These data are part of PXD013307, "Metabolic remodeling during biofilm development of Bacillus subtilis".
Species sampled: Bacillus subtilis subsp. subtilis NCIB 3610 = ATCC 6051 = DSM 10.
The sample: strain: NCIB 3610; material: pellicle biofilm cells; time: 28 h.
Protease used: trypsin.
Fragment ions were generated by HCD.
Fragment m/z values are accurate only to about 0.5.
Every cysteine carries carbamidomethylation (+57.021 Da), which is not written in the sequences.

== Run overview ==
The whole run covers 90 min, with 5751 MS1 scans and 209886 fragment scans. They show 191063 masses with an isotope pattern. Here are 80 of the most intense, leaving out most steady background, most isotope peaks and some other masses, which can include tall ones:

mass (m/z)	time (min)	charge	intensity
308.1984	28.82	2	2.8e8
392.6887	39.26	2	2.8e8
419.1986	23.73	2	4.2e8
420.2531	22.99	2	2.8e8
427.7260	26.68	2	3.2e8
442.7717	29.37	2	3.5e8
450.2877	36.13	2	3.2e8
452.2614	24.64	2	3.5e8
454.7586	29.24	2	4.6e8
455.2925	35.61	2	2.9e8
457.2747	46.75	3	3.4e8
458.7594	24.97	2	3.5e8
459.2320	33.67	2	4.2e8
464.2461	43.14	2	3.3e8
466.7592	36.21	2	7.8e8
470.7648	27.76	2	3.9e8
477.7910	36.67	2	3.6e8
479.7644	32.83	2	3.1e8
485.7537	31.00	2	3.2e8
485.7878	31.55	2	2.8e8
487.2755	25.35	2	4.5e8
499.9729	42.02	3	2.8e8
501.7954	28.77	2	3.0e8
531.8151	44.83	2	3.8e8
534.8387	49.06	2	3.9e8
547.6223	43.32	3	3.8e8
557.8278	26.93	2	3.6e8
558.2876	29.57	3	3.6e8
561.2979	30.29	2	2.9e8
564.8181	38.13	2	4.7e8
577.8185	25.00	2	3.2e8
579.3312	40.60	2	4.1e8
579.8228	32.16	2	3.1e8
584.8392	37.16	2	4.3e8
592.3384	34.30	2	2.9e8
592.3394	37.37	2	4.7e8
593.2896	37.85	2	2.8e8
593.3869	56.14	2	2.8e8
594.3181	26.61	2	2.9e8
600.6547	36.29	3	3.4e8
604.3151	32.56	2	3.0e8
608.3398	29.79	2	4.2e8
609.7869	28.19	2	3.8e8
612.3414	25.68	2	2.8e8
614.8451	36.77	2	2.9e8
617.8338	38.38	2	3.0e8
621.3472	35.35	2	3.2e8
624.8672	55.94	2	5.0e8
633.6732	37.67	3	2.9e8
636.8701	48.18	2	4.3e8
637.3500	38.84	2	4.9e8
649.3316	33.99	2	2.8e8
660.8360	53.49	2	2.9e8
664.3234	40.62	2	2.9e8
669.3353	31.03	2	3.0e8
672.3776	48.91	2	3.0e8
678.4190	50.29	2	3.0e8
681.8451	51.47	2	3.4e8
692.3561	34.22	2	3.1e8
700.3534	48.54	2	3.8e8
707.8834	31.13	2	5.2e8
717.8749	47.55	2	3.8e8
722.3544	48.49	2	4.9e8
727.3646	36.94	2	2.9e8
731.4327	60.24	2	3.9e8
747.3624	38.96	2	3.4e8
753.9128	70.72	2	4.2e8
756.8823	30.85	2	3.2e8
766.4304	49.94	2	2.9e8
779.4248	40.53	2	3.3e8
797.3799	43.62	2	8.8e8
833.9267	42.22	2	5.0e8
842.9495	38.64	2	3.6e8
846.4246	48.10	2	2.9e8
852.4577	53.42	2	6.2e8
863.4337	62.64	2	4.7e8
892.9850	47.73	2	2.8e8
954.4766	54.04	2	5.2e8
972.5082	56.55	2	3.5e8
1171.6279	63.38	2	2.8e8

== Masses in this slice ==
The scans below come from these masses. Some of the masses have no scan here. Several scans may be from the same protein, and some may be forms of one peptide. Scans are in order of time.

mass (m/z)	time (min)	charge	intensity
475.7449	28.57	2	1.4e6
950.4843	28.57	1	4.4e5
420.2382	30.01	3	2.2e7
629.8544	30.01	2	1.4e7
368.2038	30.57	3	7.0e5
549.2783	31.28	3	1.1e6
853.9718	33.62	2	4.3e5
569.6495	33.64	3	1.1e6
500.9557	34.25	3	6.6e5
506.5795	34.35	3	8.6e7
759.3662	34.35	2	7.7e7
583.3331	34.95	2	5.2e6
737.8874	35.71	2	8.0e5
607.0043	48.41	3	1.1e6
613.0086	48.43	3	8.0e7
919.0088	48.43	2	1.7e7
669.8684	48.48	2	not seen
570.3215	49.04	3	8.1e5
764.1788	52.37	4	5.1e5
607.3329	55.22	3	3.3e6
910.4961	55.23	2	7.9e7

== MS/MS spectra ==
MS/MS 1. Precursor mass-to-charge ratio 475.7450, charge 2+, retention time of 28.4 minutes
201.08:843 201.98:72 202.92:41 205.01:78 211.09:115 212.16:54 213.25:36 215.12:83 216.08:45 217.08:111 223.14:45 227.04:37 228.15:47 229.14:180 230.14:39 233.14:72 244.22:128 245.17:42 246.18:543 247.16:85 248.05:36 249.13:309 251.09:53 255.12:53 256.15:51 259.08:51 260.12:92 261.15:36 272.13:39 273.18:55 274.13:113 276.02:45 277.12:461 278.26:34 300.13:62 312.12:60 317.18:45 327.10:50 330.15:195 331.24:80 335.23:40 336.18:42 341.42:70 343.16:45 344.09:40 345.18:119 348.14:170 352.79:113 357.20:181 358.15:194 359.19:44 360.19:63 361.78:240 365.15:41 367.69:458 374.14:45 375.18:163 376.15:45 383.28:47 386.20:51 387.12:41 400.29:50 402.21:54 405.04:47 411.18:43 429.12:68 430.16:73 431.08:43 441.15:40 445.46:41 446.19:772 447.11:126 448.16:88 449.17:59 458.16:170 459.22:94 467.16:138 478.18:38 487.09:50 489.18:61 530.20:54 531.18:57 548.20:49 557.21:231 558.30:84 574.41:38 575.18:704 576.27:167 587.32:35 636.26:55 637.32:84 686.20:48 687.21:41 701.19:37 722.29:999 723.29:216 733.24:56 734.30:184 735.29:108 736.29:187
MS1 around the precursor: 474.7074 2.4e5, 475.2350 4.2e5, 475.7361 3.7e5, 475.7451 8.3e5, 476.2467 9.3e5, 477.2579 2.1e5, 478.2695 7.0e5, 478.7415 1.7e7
Peptide: EVFEAEVK [99%]
Marked peaks: 722.29 (y6); 201.08 (a2); 446.19 (y4); 575.18 (y5); 246.18 (y2); 361.78 (y6²⁺); 557.21 (y5-H2O); 723.29 (y6+i); 358.15 (b3-H2O or y3-NH3); 357.20 (y3-H2O); 229.14 (b2 or y2-NH3); 348.14 (a3); 375.18 (y3); 447.11 (y4+i); 211.09 (b2-H2O); 558.30 (y5-H2O+i); 228.15 (y2-H2O)

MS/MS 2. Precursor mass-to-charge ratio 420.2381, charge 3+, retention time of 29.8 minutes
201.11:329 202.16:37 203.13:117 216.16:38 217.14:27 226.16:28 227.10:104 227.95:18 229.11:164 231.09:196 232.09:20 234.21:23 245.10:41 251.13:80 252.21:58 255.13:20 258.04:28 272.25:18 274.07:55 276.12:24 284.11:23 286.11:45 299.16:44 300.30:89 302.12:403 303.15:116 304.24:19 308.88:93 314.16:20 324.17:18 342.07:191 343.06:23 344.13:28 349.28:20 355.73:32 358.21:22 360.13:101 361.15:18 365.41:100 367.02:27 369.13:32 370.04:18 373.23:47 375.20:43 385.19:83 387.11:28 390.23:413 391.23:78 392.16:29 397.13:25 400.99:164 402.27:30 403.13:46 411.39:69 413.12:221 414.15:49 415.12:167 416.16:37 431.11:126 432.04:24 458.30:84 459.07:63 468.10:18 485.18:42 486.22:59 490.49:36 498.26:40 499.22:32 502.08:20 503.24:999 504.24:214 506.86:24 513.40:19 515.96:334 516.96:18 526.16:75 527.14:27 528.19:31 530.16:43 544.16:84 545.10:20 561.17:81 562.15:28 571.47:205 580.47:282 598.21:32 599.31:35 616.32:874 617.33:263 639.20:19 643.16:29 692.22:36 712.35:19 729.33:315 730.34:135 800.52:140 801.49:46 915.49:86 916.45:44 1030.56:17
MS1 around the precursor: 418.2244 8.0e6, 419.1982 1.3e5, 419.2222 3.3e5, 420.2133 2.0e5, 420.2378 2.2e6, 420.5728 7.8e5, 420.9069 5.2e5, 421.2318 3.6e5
Peptide: VEDDALILSKR [99%]
Marked peaks: 503.24 (y4); 616.32 (y5); 390.23 (y3); 515.96 (y9²⁺); 201.11 (a2); 729.33 (y6); 580.47 (y10²⁺); 617.33 (y5+i); 504.24 (y4+i); 571.47 (y10-H2O²⁺); 400.99 (y7²⁺); 229.11 (b2); 800.52 (y7); 730.34 (y6+i); 431.11 (a4); 303.15 (y2); 365.41 (y6²⁺); 308.88 (y5²⁺); 915.49 (y8); 458.30 (y8²⁺); 391.23 (y3+i); 486.22 (y4-NH3); 801.49 (y7+i); 286.11 (y2-NH3); 916.45 (y8+i); 530.16 (b5); 643.16 (b6); 344.13 (b3); 1030.56 (y9)

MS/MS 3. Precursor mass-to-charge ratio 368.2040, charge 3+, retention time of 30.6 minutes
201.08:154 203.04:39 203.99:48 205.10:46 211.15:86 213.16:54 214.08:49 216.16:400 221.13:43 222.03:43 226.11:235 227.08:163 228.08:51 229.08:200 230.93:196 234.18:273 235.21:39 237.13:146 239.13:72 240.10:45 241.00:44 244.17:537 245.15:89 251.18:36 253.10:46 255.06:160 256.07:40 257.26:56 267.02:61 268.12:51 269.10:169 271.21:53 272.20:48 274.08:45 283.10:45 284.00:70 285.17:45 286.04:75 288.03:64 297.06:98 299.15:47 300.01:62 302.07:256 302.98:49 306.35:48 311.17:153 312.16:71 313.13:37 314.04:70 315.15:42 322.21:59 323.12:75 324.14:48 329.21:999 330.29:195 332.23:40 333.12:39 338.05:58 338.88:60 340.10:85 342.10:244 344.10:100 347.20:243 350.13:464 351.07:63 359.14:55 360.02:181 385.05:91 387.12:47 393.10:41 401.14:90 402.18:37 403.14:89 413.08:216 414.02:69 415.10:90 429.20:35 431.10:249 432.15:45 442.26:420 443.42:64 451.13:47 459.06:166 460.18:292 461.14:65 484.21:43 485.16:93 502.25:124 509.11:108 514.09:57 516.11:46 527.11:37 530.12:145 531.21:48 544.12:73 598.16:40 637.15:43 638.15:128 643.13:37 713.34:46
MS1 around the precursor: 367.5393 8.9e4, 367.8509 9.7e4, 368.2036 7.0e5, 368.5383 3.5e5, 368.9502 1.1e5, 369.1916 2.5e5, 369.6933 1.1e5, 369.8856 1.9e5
Relative to scan 2, this peptide measures about 156.10 Da lighter. Recurring here: that scan's b2, b3 and b5. Shifted by that mass, divided by the ion's charge: scan 2's y3 to 234.18 (y2 here), y4 to 347.20 (y3 here), y5 to 460.18 (y4 here), y10²⁺ to 502.25 (y9²⁺ here).
Peptide: VEDDALILSK [98%]
Marked peaks: 442.26 (y4-H2O); 460.18 (y4); 234.18 (y2); 431.10 (a4); 347.20 (y3); 229.08 (b2); 459.06 (b4); 201.08 (a2); 530.12 (b5); 502.25 (y9²⁺); 344.10 (b3); 461.14 (y4+i); 443.42 (y4-H2O+i); 531.21 (b5+i)

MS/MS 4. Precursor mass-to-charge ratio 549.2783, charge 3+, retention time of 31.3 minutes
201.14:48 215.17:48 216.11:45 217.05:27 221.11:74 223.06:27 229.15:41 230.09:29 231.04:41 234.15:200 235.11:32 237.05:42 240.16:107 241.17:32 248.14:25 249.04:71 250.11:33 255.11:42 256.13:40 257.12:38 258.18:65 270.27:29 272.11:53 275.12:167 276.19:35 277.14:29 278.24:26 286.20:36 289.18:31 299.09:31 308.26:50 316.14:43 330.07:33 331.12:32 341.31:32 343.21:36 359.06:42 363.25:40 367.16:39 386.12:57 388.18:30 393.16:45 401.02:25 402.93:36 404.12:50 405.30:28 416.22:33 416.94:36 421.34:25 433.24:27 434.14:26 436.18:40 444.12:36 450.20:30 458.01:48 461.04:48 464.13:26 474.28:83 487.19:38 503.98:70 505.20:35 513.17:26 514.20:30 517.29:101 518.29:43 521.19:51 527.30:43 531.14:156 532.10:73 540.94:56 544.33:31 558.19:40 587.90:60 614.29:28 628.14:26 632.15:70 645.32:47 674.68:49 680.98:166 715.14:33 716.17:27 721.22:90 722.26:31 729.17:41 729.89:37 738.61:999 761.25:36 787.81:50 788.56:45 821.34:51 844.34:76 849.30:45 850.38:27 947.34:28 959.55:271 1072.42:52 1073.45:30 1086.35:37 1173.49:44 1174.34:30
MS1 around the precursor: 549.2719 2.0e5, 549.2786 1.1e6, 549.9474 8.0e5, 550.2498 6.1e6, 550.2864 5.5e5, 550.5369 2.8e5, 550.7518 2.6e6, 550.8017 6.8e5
Peptide: AVDADRAWEDLEKK [99%]
Marked peaks: 738.61 (y12²⁺); 275.12 (y2); 680.98 (y11²⁺); 517.29 (y4); 474.28 (y7²⁺); 404.12 (y3); 518.29 (y4+i); 286.20 (b3); 761.25 (y6); 947.34 (y7); 628.14 (b6)

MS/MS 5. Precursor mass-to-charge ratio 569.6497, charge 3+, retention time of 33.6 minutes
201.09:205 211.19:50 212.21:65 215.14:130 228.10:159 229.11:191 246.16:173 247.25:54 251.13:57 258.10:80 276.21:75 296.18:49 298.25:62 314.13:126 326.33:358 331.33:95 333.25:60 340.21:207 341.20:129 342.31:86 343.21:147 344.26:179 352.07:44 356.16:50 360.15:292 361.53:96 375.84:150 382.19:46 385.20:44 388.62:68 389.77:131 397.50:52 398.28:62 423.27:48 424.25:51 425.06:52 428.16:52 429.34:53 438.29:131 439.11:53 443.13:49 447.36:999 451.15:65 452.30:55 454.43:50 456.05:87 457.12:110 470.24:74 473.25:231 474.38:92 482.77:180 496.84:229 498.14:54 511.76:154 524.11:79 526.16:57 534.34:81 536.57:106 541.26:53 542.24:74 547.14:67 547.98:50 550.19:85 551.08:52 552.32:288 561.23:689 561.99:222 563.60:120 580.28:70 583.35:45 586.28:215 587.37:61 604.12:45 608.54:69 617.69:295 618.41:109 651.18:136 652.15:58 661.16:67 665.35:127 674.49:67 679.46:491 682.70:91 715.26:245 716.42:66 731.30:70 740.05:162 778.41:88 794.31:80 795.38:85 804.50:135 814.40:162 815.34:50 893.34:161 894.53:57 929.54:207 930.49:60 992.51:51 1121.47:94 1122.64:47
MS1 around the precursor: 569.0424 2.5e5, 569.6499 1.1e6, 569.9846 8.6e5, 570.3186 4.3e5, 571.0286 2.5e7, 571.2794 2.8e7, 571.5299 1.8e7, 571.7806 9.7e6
Peptide: VEDK(but)HVDVEIINVK [45%]; VEDK(but)HVDVEILNVK [45%]
Marked peaks (first sequence): 447.36 (b7²⁺); 561.23 (b9²⁺); 679.46 (b5); 617.69 (b10²⁺); 360.15 (y3); 552.32 (b9-H2O²⁺); 715.26 (y6); 473.25 (y4); 496.84 (b8²⁺); 586.28 (y5); 340.21 (b5²⁺); 929.54 (y8); 201.09 (a2); 229.11 (b2); 344.26 (b3); 246.16 (y2); 740.05 (y12²⁺); 814.40 (y7); 893.34 (b7); 228.10 (y2-H2O); 343.21 (y3-NH3); 804.50 (y13²⁺); 438.29 (b7-H2O²⁺); 389.77 (b6²⁺); 665.35 (b11-H2O²⁺); 563.60 (precursor-H2O³⁺); 1121.47 (b9); 474.38 (y4+i); 682.70 (y11²⁺); 778.41 (b6); 542.24 (b4); 716.42 (y6+i); 587.37 (y5+i); 930.49 (y8+i); 894.53 (b7+i); 992.51 (b8); 815.34 (y7+i); 1122.64 (b9+i); 583.35 (y10²⁺)

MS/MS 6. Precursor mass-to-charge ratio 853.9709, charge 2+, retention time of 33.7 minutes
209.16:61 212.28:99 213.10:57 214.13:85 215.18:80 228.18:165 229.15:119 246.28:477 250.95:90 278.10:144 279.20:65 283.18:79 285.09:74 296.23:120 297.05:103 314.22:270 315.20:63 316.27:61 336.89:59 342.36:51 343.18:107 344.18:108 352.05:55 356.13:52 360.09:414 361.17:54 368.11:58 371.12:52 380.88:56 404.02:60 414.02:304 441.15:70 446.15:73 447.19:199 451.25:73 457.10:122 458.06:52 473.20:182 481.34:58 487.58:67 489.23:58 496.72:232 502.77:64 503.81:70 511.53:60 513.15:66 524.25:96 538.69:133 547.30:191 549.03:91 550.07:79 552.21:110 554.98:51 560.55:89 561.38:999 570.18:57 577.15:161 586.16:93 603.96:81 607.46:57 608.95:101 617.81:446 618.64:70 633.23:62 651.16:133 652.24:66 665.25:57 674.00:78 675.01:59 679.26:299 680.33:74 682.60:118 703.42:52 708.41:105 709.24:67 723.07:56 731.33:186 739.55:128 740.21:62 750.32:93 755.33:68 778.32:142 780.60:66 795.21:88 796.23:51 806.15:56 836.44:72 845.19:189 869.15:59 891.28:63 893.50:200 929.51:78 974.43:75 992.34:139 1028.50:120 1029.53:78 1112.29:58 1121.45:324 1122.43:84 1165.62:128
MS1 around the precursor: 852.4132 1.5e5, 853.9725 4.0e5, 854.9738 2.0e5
Peptide: VEDK(but)HVDVEIINVK [45%]; VEDK(but)HVDVEILNVK [45%]
Marked peaks (first sequence): 561.38 (b9²⁺); 246.28 (y2); 617.81 (b10²⁺); 360.09 (y3); 1121.45 (b9); 679.26 (b5); 496.72 (b8²⁺); 893.50 (b7); 447.19 (b7²⁺); 473.20 (y4); 778.32 (b6); 992.34 (b8); 1165.62 (y10); 1028.50 (y9); 682.60 (y11²⁺); 344.18 (b3); 343.18 (y3-NH3); 524.25 (b4-H2O); 750.32 (a6); 1122.43 (b9+i); 929.51 (y8); 1029.53 (y9+i); 974.43 (b8-H2O); 680.33 (b5+i); 361.17 (y3+i)

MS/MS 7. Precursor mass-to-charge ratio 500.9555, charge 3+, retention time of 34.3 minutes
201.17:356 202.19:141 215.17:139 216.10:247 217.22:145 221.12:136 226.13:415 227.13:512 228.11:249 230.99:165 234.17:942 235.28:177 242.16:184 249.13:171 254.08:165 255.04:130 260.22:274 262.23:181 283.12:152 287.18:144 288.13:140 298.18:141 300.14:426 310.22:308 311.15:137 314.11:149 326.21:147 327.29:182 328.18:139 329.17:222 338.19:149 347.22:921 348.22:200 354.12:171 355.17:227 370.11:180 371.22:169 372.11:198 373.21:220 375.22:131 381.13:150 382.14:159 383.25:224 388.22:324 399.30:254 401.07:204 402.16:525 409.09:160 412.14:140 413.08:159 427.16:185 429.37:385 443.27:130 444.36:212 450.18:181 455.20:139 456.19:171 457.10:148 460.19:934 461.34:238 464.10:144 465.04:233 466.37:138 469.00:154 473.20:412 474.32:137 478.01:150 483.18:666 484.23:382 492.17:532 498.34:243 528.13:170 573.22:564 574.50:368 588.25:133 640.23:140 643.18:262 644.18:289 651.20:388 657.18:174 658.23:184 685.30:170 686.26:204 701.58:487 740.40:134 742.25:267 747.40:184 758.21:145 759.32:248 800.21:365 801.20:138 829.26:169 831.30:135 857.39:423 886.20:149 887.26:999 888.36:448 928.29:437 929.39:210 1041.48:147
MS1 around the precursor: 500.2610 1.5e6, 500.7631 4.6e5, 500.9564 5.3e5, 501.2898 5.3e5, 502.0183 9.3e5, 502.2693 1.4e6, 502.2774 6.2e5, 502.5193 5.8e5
Compared with scan 3, this peptide measures about 398.25 Da heavier. Shared peaks include that scan's y2, y3 and y4. Moved by the same mass, divided by the ion's charge: scan 3's b3 to 742.25 (b6 here), b4 to 857.39 (b7 here), b5 to 928.29 (b8 here), y9²⁺ to 701.58 (y12²⁺ here).
Peptide: VTK(but)VEDDALILSK [85%]
Marked peaks: 234.17 (y2); 460.19 (y4); 347.22 (y3); 573.22 (y5); 701.58 (y12²⁺); 928.29 (b8); 857.39 (b7); 651.20 (y11²⁺); 429.37 (b7²⁺); 201.17 (b2); 742.25 (b6); 399.30 (b3); 759.32 (y7); 498.34 (b4); 461.34 (y4+i); 929.39 (b8+i); 1041.48 (b9)

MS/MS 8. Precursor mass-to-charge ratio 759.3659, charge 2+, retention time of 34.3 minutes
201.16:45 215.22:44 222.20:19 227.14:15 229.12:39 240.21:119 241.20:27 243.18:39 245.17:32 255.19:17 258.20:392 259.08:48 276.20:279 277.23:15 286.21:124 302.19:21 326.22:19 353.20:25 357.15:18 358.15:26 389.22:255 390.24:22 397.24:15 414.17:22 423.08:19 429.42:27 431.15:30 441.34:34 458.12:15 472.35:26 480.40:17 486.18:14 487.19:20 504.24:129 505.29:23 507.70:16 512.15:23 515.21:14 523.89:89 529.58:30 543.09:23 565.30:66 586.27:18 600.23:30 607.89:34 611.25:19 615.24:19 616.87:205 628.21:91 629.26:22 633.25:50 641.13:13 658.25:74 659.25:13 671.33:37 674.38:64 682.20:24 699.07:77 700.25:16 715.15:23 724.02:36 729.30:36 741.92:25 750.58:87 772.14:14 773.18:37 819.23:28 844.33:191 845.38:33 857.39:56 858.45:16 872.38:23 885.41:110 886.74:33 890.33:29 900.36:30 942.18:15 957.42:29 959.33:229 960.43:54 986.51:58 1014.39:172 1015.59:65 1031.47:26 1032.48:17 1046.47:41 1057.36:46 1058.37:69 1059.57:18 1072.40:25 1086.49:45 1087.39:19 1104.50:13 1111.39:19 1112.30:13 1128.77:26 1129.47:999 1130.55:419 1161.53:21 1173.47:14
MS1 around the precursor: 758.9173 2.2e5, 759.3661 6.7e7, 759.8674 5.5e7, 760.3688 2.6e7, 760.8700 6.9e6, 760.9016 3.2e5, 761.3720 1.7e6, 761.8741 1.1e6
Against scan 4, this peptide measures about 128.10 Da lighter. The peaks in common include that scan's b3 and b6. Shifted by that mass, divided by the ion's charge: scan 4's y3 to 276.20 (y2 here), y4 to 389.22 (y3 here), y6 to 633.25 (y5 here), y7 to 819.23 (y6 here), y11²⁺ to 616.87 (y10²⁺ here).
Peptide: AVDADRAWEDLEK [99%]
Marked peaks: 1129.47 (b10); 1130.55 (b10+i); 258.20 (a3); 276.20 (y2); 389.22 (y3); 616.87 (y10²⁺); 1014.39 (b9); 504.24 (y4); 286.21 (b3); 885.41 (b8); 628.21 (b6); 523.89 (y8²⁺); 750.58 (precursor-H2O²⁺); 633.25 (y5); 1046.47 (y8); 890.33 (y7); 819.23 (y6); 472.35 (b5); 872.38 (y7-H2O); 505.29 (y4+i); 390.24 (y3+i); 629.26 (b6+i); 1161.53 (y9); 487.19 (y4-NH3)

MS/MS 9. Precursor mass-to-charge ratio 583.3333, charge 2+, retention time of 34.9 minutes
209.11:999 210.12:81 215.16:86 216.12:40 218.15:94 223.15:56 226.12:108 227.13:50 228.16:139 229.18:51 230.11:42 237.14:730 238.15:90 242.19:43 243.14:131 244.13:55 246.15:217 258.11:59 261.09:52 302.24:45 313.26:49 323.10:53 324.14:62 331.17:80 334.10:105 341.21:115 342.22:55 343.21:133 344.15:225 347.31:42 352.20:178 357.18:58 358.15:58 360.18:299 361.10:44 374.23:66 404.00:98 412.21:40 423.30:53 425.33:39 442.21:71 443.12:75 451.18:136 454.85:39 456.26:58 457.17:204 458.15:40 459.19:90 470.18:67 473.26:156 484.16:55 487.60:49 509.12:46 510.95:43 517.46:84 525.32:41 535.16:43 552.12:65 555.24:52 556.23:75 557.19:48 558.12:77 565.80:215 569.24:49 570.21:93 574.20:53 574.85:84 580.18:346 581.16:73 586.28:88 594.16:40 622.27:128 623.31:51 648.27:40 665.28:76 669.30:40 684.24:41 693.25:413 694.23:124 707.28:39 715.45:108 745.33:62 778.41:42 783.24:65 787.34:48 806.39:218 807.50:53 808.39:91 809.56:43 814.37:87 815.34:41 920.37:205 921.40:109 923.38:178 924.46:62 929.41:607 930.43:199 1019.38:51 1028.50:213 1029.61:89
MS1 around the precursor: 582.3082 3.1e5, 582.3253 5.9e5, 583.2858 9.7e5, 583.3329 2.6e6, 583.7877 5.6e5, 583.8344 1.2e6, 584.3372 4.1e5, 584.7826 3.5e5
Peptide: HVDVEIINVK [50%]; HVDVEILNVK [50%]
Marked peaks (first sequence): 209.11 (a2); 237.14 (b2); 929.41 (y8); 693.25 (b6); 580.18 (b5); 360.18 (y3); 806.39 (b7); 246.15 (y2); 1028.50 (y9); 920.37 (b8); 930.43 (y8+i); 352.20 (b3); 473.26 (y4); 228.16 (y2-H2O); 451.18 (b4); 694.23 (b6+i); 921.40 (b8+i); 715.45 (y6); 334.10 (b3-H2O); 1029.61 (y9+i); 586.28 (y5); 814.37 (y7); 665.28 (a6); 581.16 (b5+i); 324.14 (a3); 807.50 (b7+i); 361.10 (y3+i); 778.41 (a7); 815.34 (y7+i)

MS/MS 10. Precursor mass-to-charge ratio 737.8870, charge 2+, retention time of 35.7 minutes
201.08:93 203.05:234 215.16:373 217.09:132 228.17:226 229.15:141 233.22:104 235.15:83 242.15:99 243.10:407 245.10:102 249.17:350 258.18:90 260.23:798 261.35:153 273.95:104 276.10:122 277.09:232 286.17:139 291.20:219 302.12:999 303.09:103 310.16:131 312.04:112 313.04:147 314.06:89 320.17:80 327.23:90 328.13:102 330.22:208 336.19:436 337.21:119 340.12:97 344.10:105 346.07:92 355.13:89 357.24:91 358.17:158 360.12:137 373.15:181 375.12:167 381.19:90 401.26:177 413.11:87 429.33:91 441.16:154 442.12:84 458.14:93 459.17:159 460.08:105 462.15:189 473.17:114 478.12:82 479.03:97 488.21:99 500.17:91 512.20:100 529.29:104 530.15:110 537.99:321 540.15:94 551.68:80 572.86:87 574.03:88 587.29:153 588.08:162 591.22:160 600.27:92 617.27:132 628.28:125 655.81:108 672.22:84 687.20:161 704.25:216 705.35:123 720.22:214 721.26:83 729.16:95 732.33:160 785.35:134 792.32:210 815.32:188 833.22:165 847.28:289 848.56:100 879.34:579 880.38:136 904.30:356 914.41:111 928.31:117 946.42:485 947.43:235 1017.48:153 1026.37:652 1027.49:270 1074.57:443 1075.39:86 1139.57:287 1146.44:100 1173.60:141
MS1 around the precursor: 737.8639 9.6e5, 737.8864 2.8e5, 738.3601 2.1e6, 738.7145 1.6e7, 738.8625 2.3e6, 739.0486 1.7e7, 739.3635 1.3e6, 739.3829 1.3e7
Peptide: SDVVKVDDELDLK [99%]
Marked peaks: 302.12 (b3); 260.23 (y2); 946.42 (y8); 1074.57 (y9); 537.99 (y9²⁺); 947.43 (y8+i); 203.05 (b2); 373.15 (a4); 401.26 (b4); 375.12 (y3); 732.33 (y6); 1173.60 (y10); 617.27 (y5); 628.28 (b6); 529.29 (b5); 512.20 (b5-NH3); 242.15 (y2-H2O); 488.21 (y4); 729.16 (precursor-H2O²⁺); 357.24 (y3-H2O); 1075.39 (y9+i)

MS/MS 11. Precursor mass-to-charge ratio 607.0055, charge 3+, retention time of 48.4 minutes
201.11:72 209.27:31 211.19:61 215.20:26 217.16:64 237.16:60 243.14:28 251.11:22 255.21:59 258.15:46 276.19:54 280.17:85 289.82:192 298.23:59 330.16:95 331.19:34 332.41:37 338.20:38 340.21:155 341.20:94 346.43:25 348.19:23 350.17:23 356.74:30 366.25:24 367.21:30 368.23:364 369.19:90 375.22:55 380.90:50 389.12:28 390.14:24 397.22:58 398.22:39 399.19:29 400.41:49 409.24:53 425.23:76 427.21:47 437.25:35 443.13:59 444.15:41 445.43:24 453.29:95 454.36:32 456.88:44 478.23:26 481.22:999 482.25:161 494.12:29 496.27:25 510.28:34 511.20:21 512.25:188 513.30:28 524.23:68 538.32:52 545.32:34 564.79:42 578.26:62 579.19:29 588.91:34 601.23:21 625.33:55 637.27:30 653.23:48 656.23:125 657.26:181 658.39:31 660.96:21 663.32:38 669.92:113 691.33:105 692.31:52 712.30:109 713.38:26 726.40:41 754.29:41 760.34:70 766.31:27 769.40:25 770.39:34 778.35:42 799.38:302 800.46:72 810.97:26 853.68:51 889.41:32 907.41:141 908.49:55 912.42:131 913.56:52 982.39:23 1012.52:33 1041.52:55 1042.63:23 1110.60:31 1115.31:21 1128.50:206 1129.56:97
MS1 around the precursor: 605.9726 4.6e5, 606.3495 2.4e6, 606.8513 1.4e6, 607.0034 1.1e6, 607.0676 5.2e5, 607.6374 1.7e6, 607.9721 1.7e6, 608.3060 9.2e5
Peptide: QS(-h2o)GIIPISELSSLHVEK [85%]
Marked peaks: 481.22 (b5); 368.23 (b4); 799.38 (y7); 1128.50 (y10); 289.82 (b6²⁺); 512.25 (y4); 482.25 (b5+i); 340.21 (a4); 907.41 (b9); 912.42 (y8); 669.92 (y12²⁺); 712.30 (y6); 691.33 (b7); 1129.56 (y10+i); 453.29 (a5); 369.19 (b4+i); 800.46 (y7+i); 578.26 (b6); 375.22 (y3); 908.49 (b9+i); 625.33 (y5); 1041.52 (y9); 692.31 (b7+i); 913.56 (y8+i); 778.35 (b8); 579.19 (b6+i); 513.30 (y4+i); 713.38 (y6+i); 1042.63 (y9+i)

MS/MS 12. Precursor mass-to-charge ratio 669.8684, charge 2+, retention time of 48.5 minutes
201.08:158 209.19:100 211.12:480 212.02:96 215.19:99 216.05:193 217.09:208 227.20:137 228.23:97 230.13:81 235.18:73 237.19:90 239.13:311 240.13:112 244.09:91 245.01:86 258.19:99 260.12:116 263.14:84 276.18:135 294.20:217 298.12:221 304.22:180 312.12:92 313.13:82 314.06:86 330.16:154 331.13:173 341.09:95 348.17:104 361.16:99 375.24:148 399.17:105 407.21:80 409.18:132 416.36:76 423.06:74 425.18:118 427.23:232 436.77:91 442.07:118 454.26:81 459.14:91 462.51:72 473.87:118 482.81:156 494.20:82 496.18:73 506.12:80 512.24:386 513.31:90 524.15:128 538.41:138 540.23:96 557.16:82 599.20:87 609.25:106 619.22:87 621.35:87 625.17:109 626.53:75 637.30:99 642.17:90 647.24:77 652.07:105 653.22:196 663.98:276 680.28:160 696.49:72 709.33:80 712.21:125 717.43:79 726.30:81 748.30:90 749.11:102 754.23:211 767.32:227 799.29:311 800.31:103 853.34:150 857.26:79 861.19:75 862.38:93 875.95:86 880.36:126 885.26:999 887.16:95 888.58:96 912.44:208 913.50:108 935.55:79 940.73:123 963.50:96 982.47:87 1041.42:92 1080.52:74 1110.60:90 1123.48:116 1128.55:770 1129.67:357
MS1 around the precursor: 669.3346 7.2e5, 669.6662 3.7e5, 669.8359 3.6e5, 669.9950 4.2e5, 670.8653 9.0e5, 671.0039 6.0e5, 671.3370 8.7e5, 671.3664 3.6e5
Relative to scan 11, this peptide measures about 480.27 Da lighter. The peaks in common include scan 11's y3, y4, y7, y8, y9 and y10. Moved by the same mass: that scan's b7 to 211.12 (b2 here), b8 to 298.12 (b3 here), b9 to 427.23 (b4 here).
Peptide: PISELSSLHVEK [99%]
Marked peaks: 1128.55 (y10); 211.12 (b2); 512.24 (y4); 1129.67 (y10+i); 799.29 (y7); 427.23 (b4); 298.12 (b3); 912.44 (y8); 375.24 (y3); 276.18 (y2); 409.18 (b4-H2O); 913.50 (y8+i); 609.25 (b6-H2O); 399.17 (a4); 800.31 (y7+i); 540.23 (b5); 1041.42 (y9); 513.31 (y4+i); 621.35 (y11²⁺); 494.20 (y4-H2O)

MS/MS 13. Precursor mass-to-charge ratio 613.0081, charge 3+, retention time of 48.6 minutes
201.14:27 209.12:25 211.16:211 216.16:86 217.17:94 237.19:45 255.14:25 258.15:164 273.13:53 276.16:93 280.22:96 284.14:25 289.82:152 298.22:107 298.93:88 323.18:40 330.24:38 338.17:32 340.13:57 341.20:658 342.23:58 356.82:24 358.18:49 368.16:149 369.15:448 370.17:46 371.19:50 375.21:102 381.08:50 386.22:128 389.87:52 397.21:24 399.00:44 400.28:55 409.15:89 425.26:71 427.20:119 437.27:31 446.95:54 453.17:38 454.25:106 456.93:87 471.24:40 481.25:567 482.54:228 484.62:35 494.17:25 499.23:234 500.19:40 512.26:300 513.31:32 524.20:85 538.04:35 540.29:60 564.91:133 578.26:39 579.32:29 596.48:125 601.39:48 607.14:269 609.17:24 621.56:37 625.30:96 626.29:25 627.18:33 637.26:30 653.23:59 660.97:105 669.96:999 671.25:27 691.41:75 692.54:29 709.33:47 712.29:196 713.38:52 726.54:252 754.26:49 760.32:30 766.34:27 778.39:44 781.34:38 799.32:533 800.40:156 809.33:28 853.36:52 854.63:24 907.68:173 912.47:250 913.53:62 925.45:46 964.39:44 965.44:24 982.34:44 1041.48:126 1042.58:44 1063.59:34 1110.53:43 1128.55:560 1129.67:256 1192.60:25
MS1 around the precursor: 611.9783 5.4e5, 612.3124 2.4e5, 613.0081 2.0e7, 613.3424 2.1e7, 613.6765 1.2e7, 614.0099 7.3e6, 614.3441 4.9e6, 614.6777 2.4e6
Against scan 11, the neutral mass is about 18.01 Da heavier. Recurring here: scan 11's y4, y5, y6, y7, y8, y9, y10 and y12²⁺. Moved by the same mass: scan 11's b4 to 386.22, b5 to 499.23, b7 to 709.33, b9 to 925.45.
Peptide: QSGIIPISELSSLHVEK [99%]
Marked peaks: 669.96 (y12²⁺); 481.25 (b5-H2O); 1128.55 (y10); 799.32 (y7); 369.15 (b4-NH3); 512.26 (y4); 1129.67 (y10+i); 726.54 (y13²⁺); 912.47 (y8); 499.23 (b5); 712.29 (y6); 258.15 (y2-H2O); 800.40 (y7+i); 368.16 (b4-H2O); 564.91 (y10²⁺); 386.22 (b4); 1041.48 (y9); 454.25 (b9-H2O²⁺); 660.97 (y12-H2O²⁺); 375.21 (y3); 625.30 (y5); 276.16 (y2); 456.93 (y8²⁺); 216.16 (b2); 691.41 (b7-H2O); 913.53 (y8+i); 273.13 (b3); 713.38 (y6+i); 709.33 (b7); 370.17 (b4-NH3+i); 925.45 (b9); 1042.58 (y9+i); 778.39 (b8-H2O); 500.19 (b5+i); 578.26 (b6-H2O); 513.31 (y4+i); 692.54 (b7-H2O+i); 626.29 (y5+i)

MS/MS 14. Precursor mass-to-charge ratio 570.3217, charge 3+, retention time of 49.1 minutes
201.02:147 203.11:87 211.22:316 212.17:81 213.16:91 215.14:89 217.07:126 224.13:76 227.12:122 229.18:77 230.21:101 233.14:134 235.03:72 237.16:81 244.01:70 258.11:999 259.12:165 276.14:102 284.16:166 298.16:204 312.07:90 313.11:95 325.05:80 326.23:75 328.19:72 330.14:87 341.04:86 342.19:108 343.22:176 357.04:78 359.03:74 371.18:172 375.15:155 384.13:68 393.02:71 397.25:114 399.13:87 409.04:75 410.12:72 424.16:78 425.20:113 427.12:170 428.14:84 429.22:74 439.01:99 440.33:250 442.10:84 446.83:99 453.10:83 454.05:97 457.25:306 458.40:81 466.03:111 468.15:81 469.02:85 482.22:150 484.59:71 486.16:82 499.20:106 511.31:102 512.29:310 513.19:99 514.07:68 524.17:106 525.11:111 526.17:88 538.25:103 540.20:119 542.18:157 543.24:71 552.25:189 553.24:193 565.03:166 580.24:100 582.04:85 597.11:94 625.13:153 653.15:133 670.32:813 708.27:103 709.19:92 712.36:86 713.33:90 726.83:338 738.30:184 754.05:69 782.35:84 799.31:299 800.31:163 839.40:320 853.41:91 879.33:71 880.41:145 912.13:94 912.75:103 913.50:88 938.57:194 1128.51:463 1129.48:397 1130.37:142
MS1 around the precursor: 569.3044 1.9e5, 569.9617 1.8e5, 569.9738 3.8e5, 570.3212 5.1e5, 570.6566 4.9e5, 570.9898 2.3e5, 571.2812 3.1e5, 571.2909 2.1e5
Relative to scan 13, the neutral mass is about 128.06 Da lighter. Recurring here: scan 13's y4, y6, y7, y8²⁺, y10, y10²⁺, y12²⁺ and y13²⁺. Shifted by that mass: that scan's b4 to 258.11 (b3 here), b5 to 371.18 (b4 here).
Peptide: SGIIPISELSSLHVEK [99%]
Marked peaks: 258.11 (b3); 670.32 (y12²⁺); 1128.51 (y10); 1129.48 (y10+i); 726.83 (y13²⁺); 512.29 (y4); 457.25 (y8²⁺); 799.31 (y7); 343.22 (a4); 371.18 (b4); 565.03 (y10²⁺); 800.31 (y7+i); 375.15 (y3); 499.20 (b10²⁺); 276.14 (y2); 513.19 (y4+i); 399.13 (b8²⁺); 712.36 (y6); 782.35 (y7-NH3 or b15²⁺); 468.15 (b5); 484.59 (y13³⁺)

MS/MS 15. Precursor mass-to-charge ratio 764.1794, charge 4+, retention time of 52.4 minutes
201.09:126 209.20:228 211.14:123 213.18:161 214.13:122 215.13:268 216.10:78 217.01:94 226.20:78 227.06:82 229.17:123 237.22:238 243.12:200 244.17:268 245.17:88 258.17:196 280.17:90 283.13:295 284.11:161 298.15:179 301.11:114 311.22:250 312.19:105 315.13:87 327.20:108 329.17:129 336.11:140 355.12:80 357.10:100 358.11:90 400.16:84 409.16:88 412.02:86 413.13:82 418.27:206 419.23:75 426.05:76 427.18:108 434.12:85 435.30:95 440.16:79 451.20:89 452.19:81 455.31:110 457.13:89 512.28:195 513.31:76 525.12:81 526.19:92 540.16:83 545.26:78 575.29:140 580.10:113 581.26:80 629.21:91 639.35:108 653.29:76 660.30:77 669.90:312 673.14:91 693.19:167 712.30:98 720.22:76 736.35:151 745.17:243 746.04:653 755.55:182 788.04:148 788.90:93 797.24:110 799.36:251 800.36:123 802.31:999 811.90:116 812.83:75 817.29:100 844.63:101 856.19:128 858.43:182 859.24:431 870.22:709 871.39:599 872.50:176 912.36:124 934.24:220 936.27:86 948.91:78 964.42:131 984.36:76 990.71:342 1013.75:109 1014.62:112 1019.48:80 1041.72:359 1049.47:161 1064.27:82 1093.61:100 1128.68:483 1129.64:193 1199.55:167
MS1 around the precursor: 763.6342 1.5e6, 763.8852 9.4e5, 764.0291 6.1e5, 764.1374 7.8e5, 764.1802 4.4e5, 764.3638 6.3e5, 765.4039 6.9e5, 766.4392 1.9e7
Peptide: HVDVEIINVK(but)QSGIIPISELSSLHVEK [35%]; HVDVEILNVK(but)QSGIIPISELSSLHVEK [35%]
Marked peaks (first sequence): 802.31 (b14²⁺); 1128.68 (y10); 1041.72 (y9); 669.90 (y12²⁺); 799.36 (y7); 237.22 (b2); 209.20 (a2); 258.17 (y2-H2O); 512.28 (y4); 1129.64 (y10+i); 800.36 (y7+i); 712.30 (y6 or y19³⁺); 451.20 (b4); 1019.48 (b9); 226.20 (b4²⁺); 513.31 (y4+i)

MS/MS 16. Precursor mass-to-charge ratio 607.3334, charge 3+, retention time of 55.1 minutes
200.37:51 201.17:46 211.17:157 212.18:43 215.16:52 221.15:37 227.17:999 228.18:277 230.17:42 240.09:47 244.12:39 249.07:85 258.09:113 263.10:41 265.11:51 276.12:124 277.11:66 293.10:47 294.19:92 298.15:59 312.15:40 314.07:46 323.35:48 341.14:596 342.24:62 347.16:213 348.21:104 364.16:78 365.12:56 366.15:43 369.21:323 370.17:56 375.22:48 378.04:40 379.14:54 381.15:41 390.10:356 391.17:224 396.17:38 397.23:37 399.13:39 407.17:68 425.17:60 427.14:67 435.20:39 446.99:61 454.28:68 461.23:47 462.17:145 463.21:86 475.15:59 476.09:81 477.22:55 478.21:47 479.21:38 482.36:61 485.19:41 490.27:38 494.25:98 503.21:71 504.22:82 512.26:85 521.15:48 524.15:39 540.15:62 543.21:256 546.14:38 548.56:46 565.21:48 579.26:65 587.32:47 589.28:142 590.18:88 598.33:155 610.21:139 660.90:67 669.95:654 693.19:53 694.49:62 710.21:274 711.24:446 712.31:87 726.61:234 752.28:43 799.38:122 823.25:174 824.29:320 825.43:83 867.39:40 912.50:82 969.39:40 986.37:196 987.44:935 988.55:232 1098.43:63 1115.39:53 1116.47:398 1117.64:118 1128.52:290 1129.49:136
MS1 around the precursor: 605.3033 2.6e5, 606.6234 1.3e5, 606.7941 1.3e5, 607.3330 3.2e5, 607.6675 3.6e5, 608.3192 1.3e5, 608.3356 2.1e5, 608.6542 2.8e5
Compared with scan 13, the neutral mass is about 17.02 Da lighter. Shared peaks include that scan's y2, y3, y4, y7, y8, y10, y12²⁺ and y13²⁺. Moved by the same mass: that scan's b4 to 369.21, b5 to 482.36.
Peptide: (pyro)-QSGIIPISELSSLHVEK [99%]
Marked peaks: 669.95 (y12²⁺); 390.10 (b8²⁺); 369.21 (b4); 1128.52 (y10); 726.61 (y13²⁺); 598.33 (b12²⁺); 589.28 (b12-H2O²⁺); 1129.49 (y10+i); 276.12 (y2); 799.38 (y7); 258.09 (y2-H2O); 494.25 (y4-H2O); 512.26 (y4); 912.50 (y8); 579.26 (b6); 482.36 (b5); 370.17 (b4+i); 375.22 (y3)

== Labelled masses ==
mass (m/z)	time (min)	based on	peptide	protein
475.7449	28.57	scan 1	EVFEAEVK	ypfD
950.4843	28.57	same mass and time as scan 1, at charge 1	EVFEAEVK	ypfD
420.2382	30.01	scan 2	VEDDALILSKR	ypfD
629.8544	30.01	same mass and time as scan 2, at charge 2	VEDDALILSKR	ypfD
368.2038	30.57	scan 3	VEDDALILSK	ypfD
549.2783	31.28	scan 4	AVDADRAWEDLEKK	ypfD
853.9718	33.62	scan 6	VEDK(but)HVDVEIINVK (I or L uncertain)	ypfD
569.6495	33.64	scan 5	VEDK(but)HVDVEIINVK (I or L uncertain)	ypfD
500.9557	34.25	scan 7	VTK(but)VEDDALILSK	ypfD
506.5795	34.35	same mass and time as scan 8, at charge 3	AVDADRAWEDLEK	ypfD
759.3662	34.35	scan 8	AVDADRAWEDLEK	ypfD
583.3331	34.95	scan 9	HVDVEIINVK (I or L uncertain)	ypfD
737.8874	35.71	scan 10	SDVVKVDDELDLK	ypfD
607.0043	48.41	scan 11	QS(-h2o)GIIPISELSSLHVEK	ypfD
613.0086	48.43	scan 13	QSGIIPISELSSLHVEK	ypfD
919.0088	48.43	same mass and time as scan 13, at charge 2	QSGIIPISELSSLHVEK	ypfD
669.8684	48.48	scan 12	PISELSSLHVEK	ypfD
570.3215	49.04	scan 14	SGIIPISELSSLHVEK	ypfD
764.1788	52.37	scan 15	HVDVEIINVK(but)QSGIIPISELSSLHVEK (only a guess)	ypfD, if the peptide is right
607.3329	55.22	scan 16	(pyro)-QSGIIPISELSSLHVEK	ypfD
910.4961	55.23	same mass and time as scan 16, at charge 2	(pyro)-QSGIIPISELSSLHVEK	ypfD

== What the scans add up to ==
- Scans 1, 2, 3, 4, 5, 6, 7, 8, 9, 10, 11, 12, 13, 14 and 16: 12 peptides of Small ribosomal subunit protein bS1 homolog (ypfD, P38494). These scans cover residues 26-56, 58-98 and 103-110 of its 382 residues. Scan 15 may belong here too.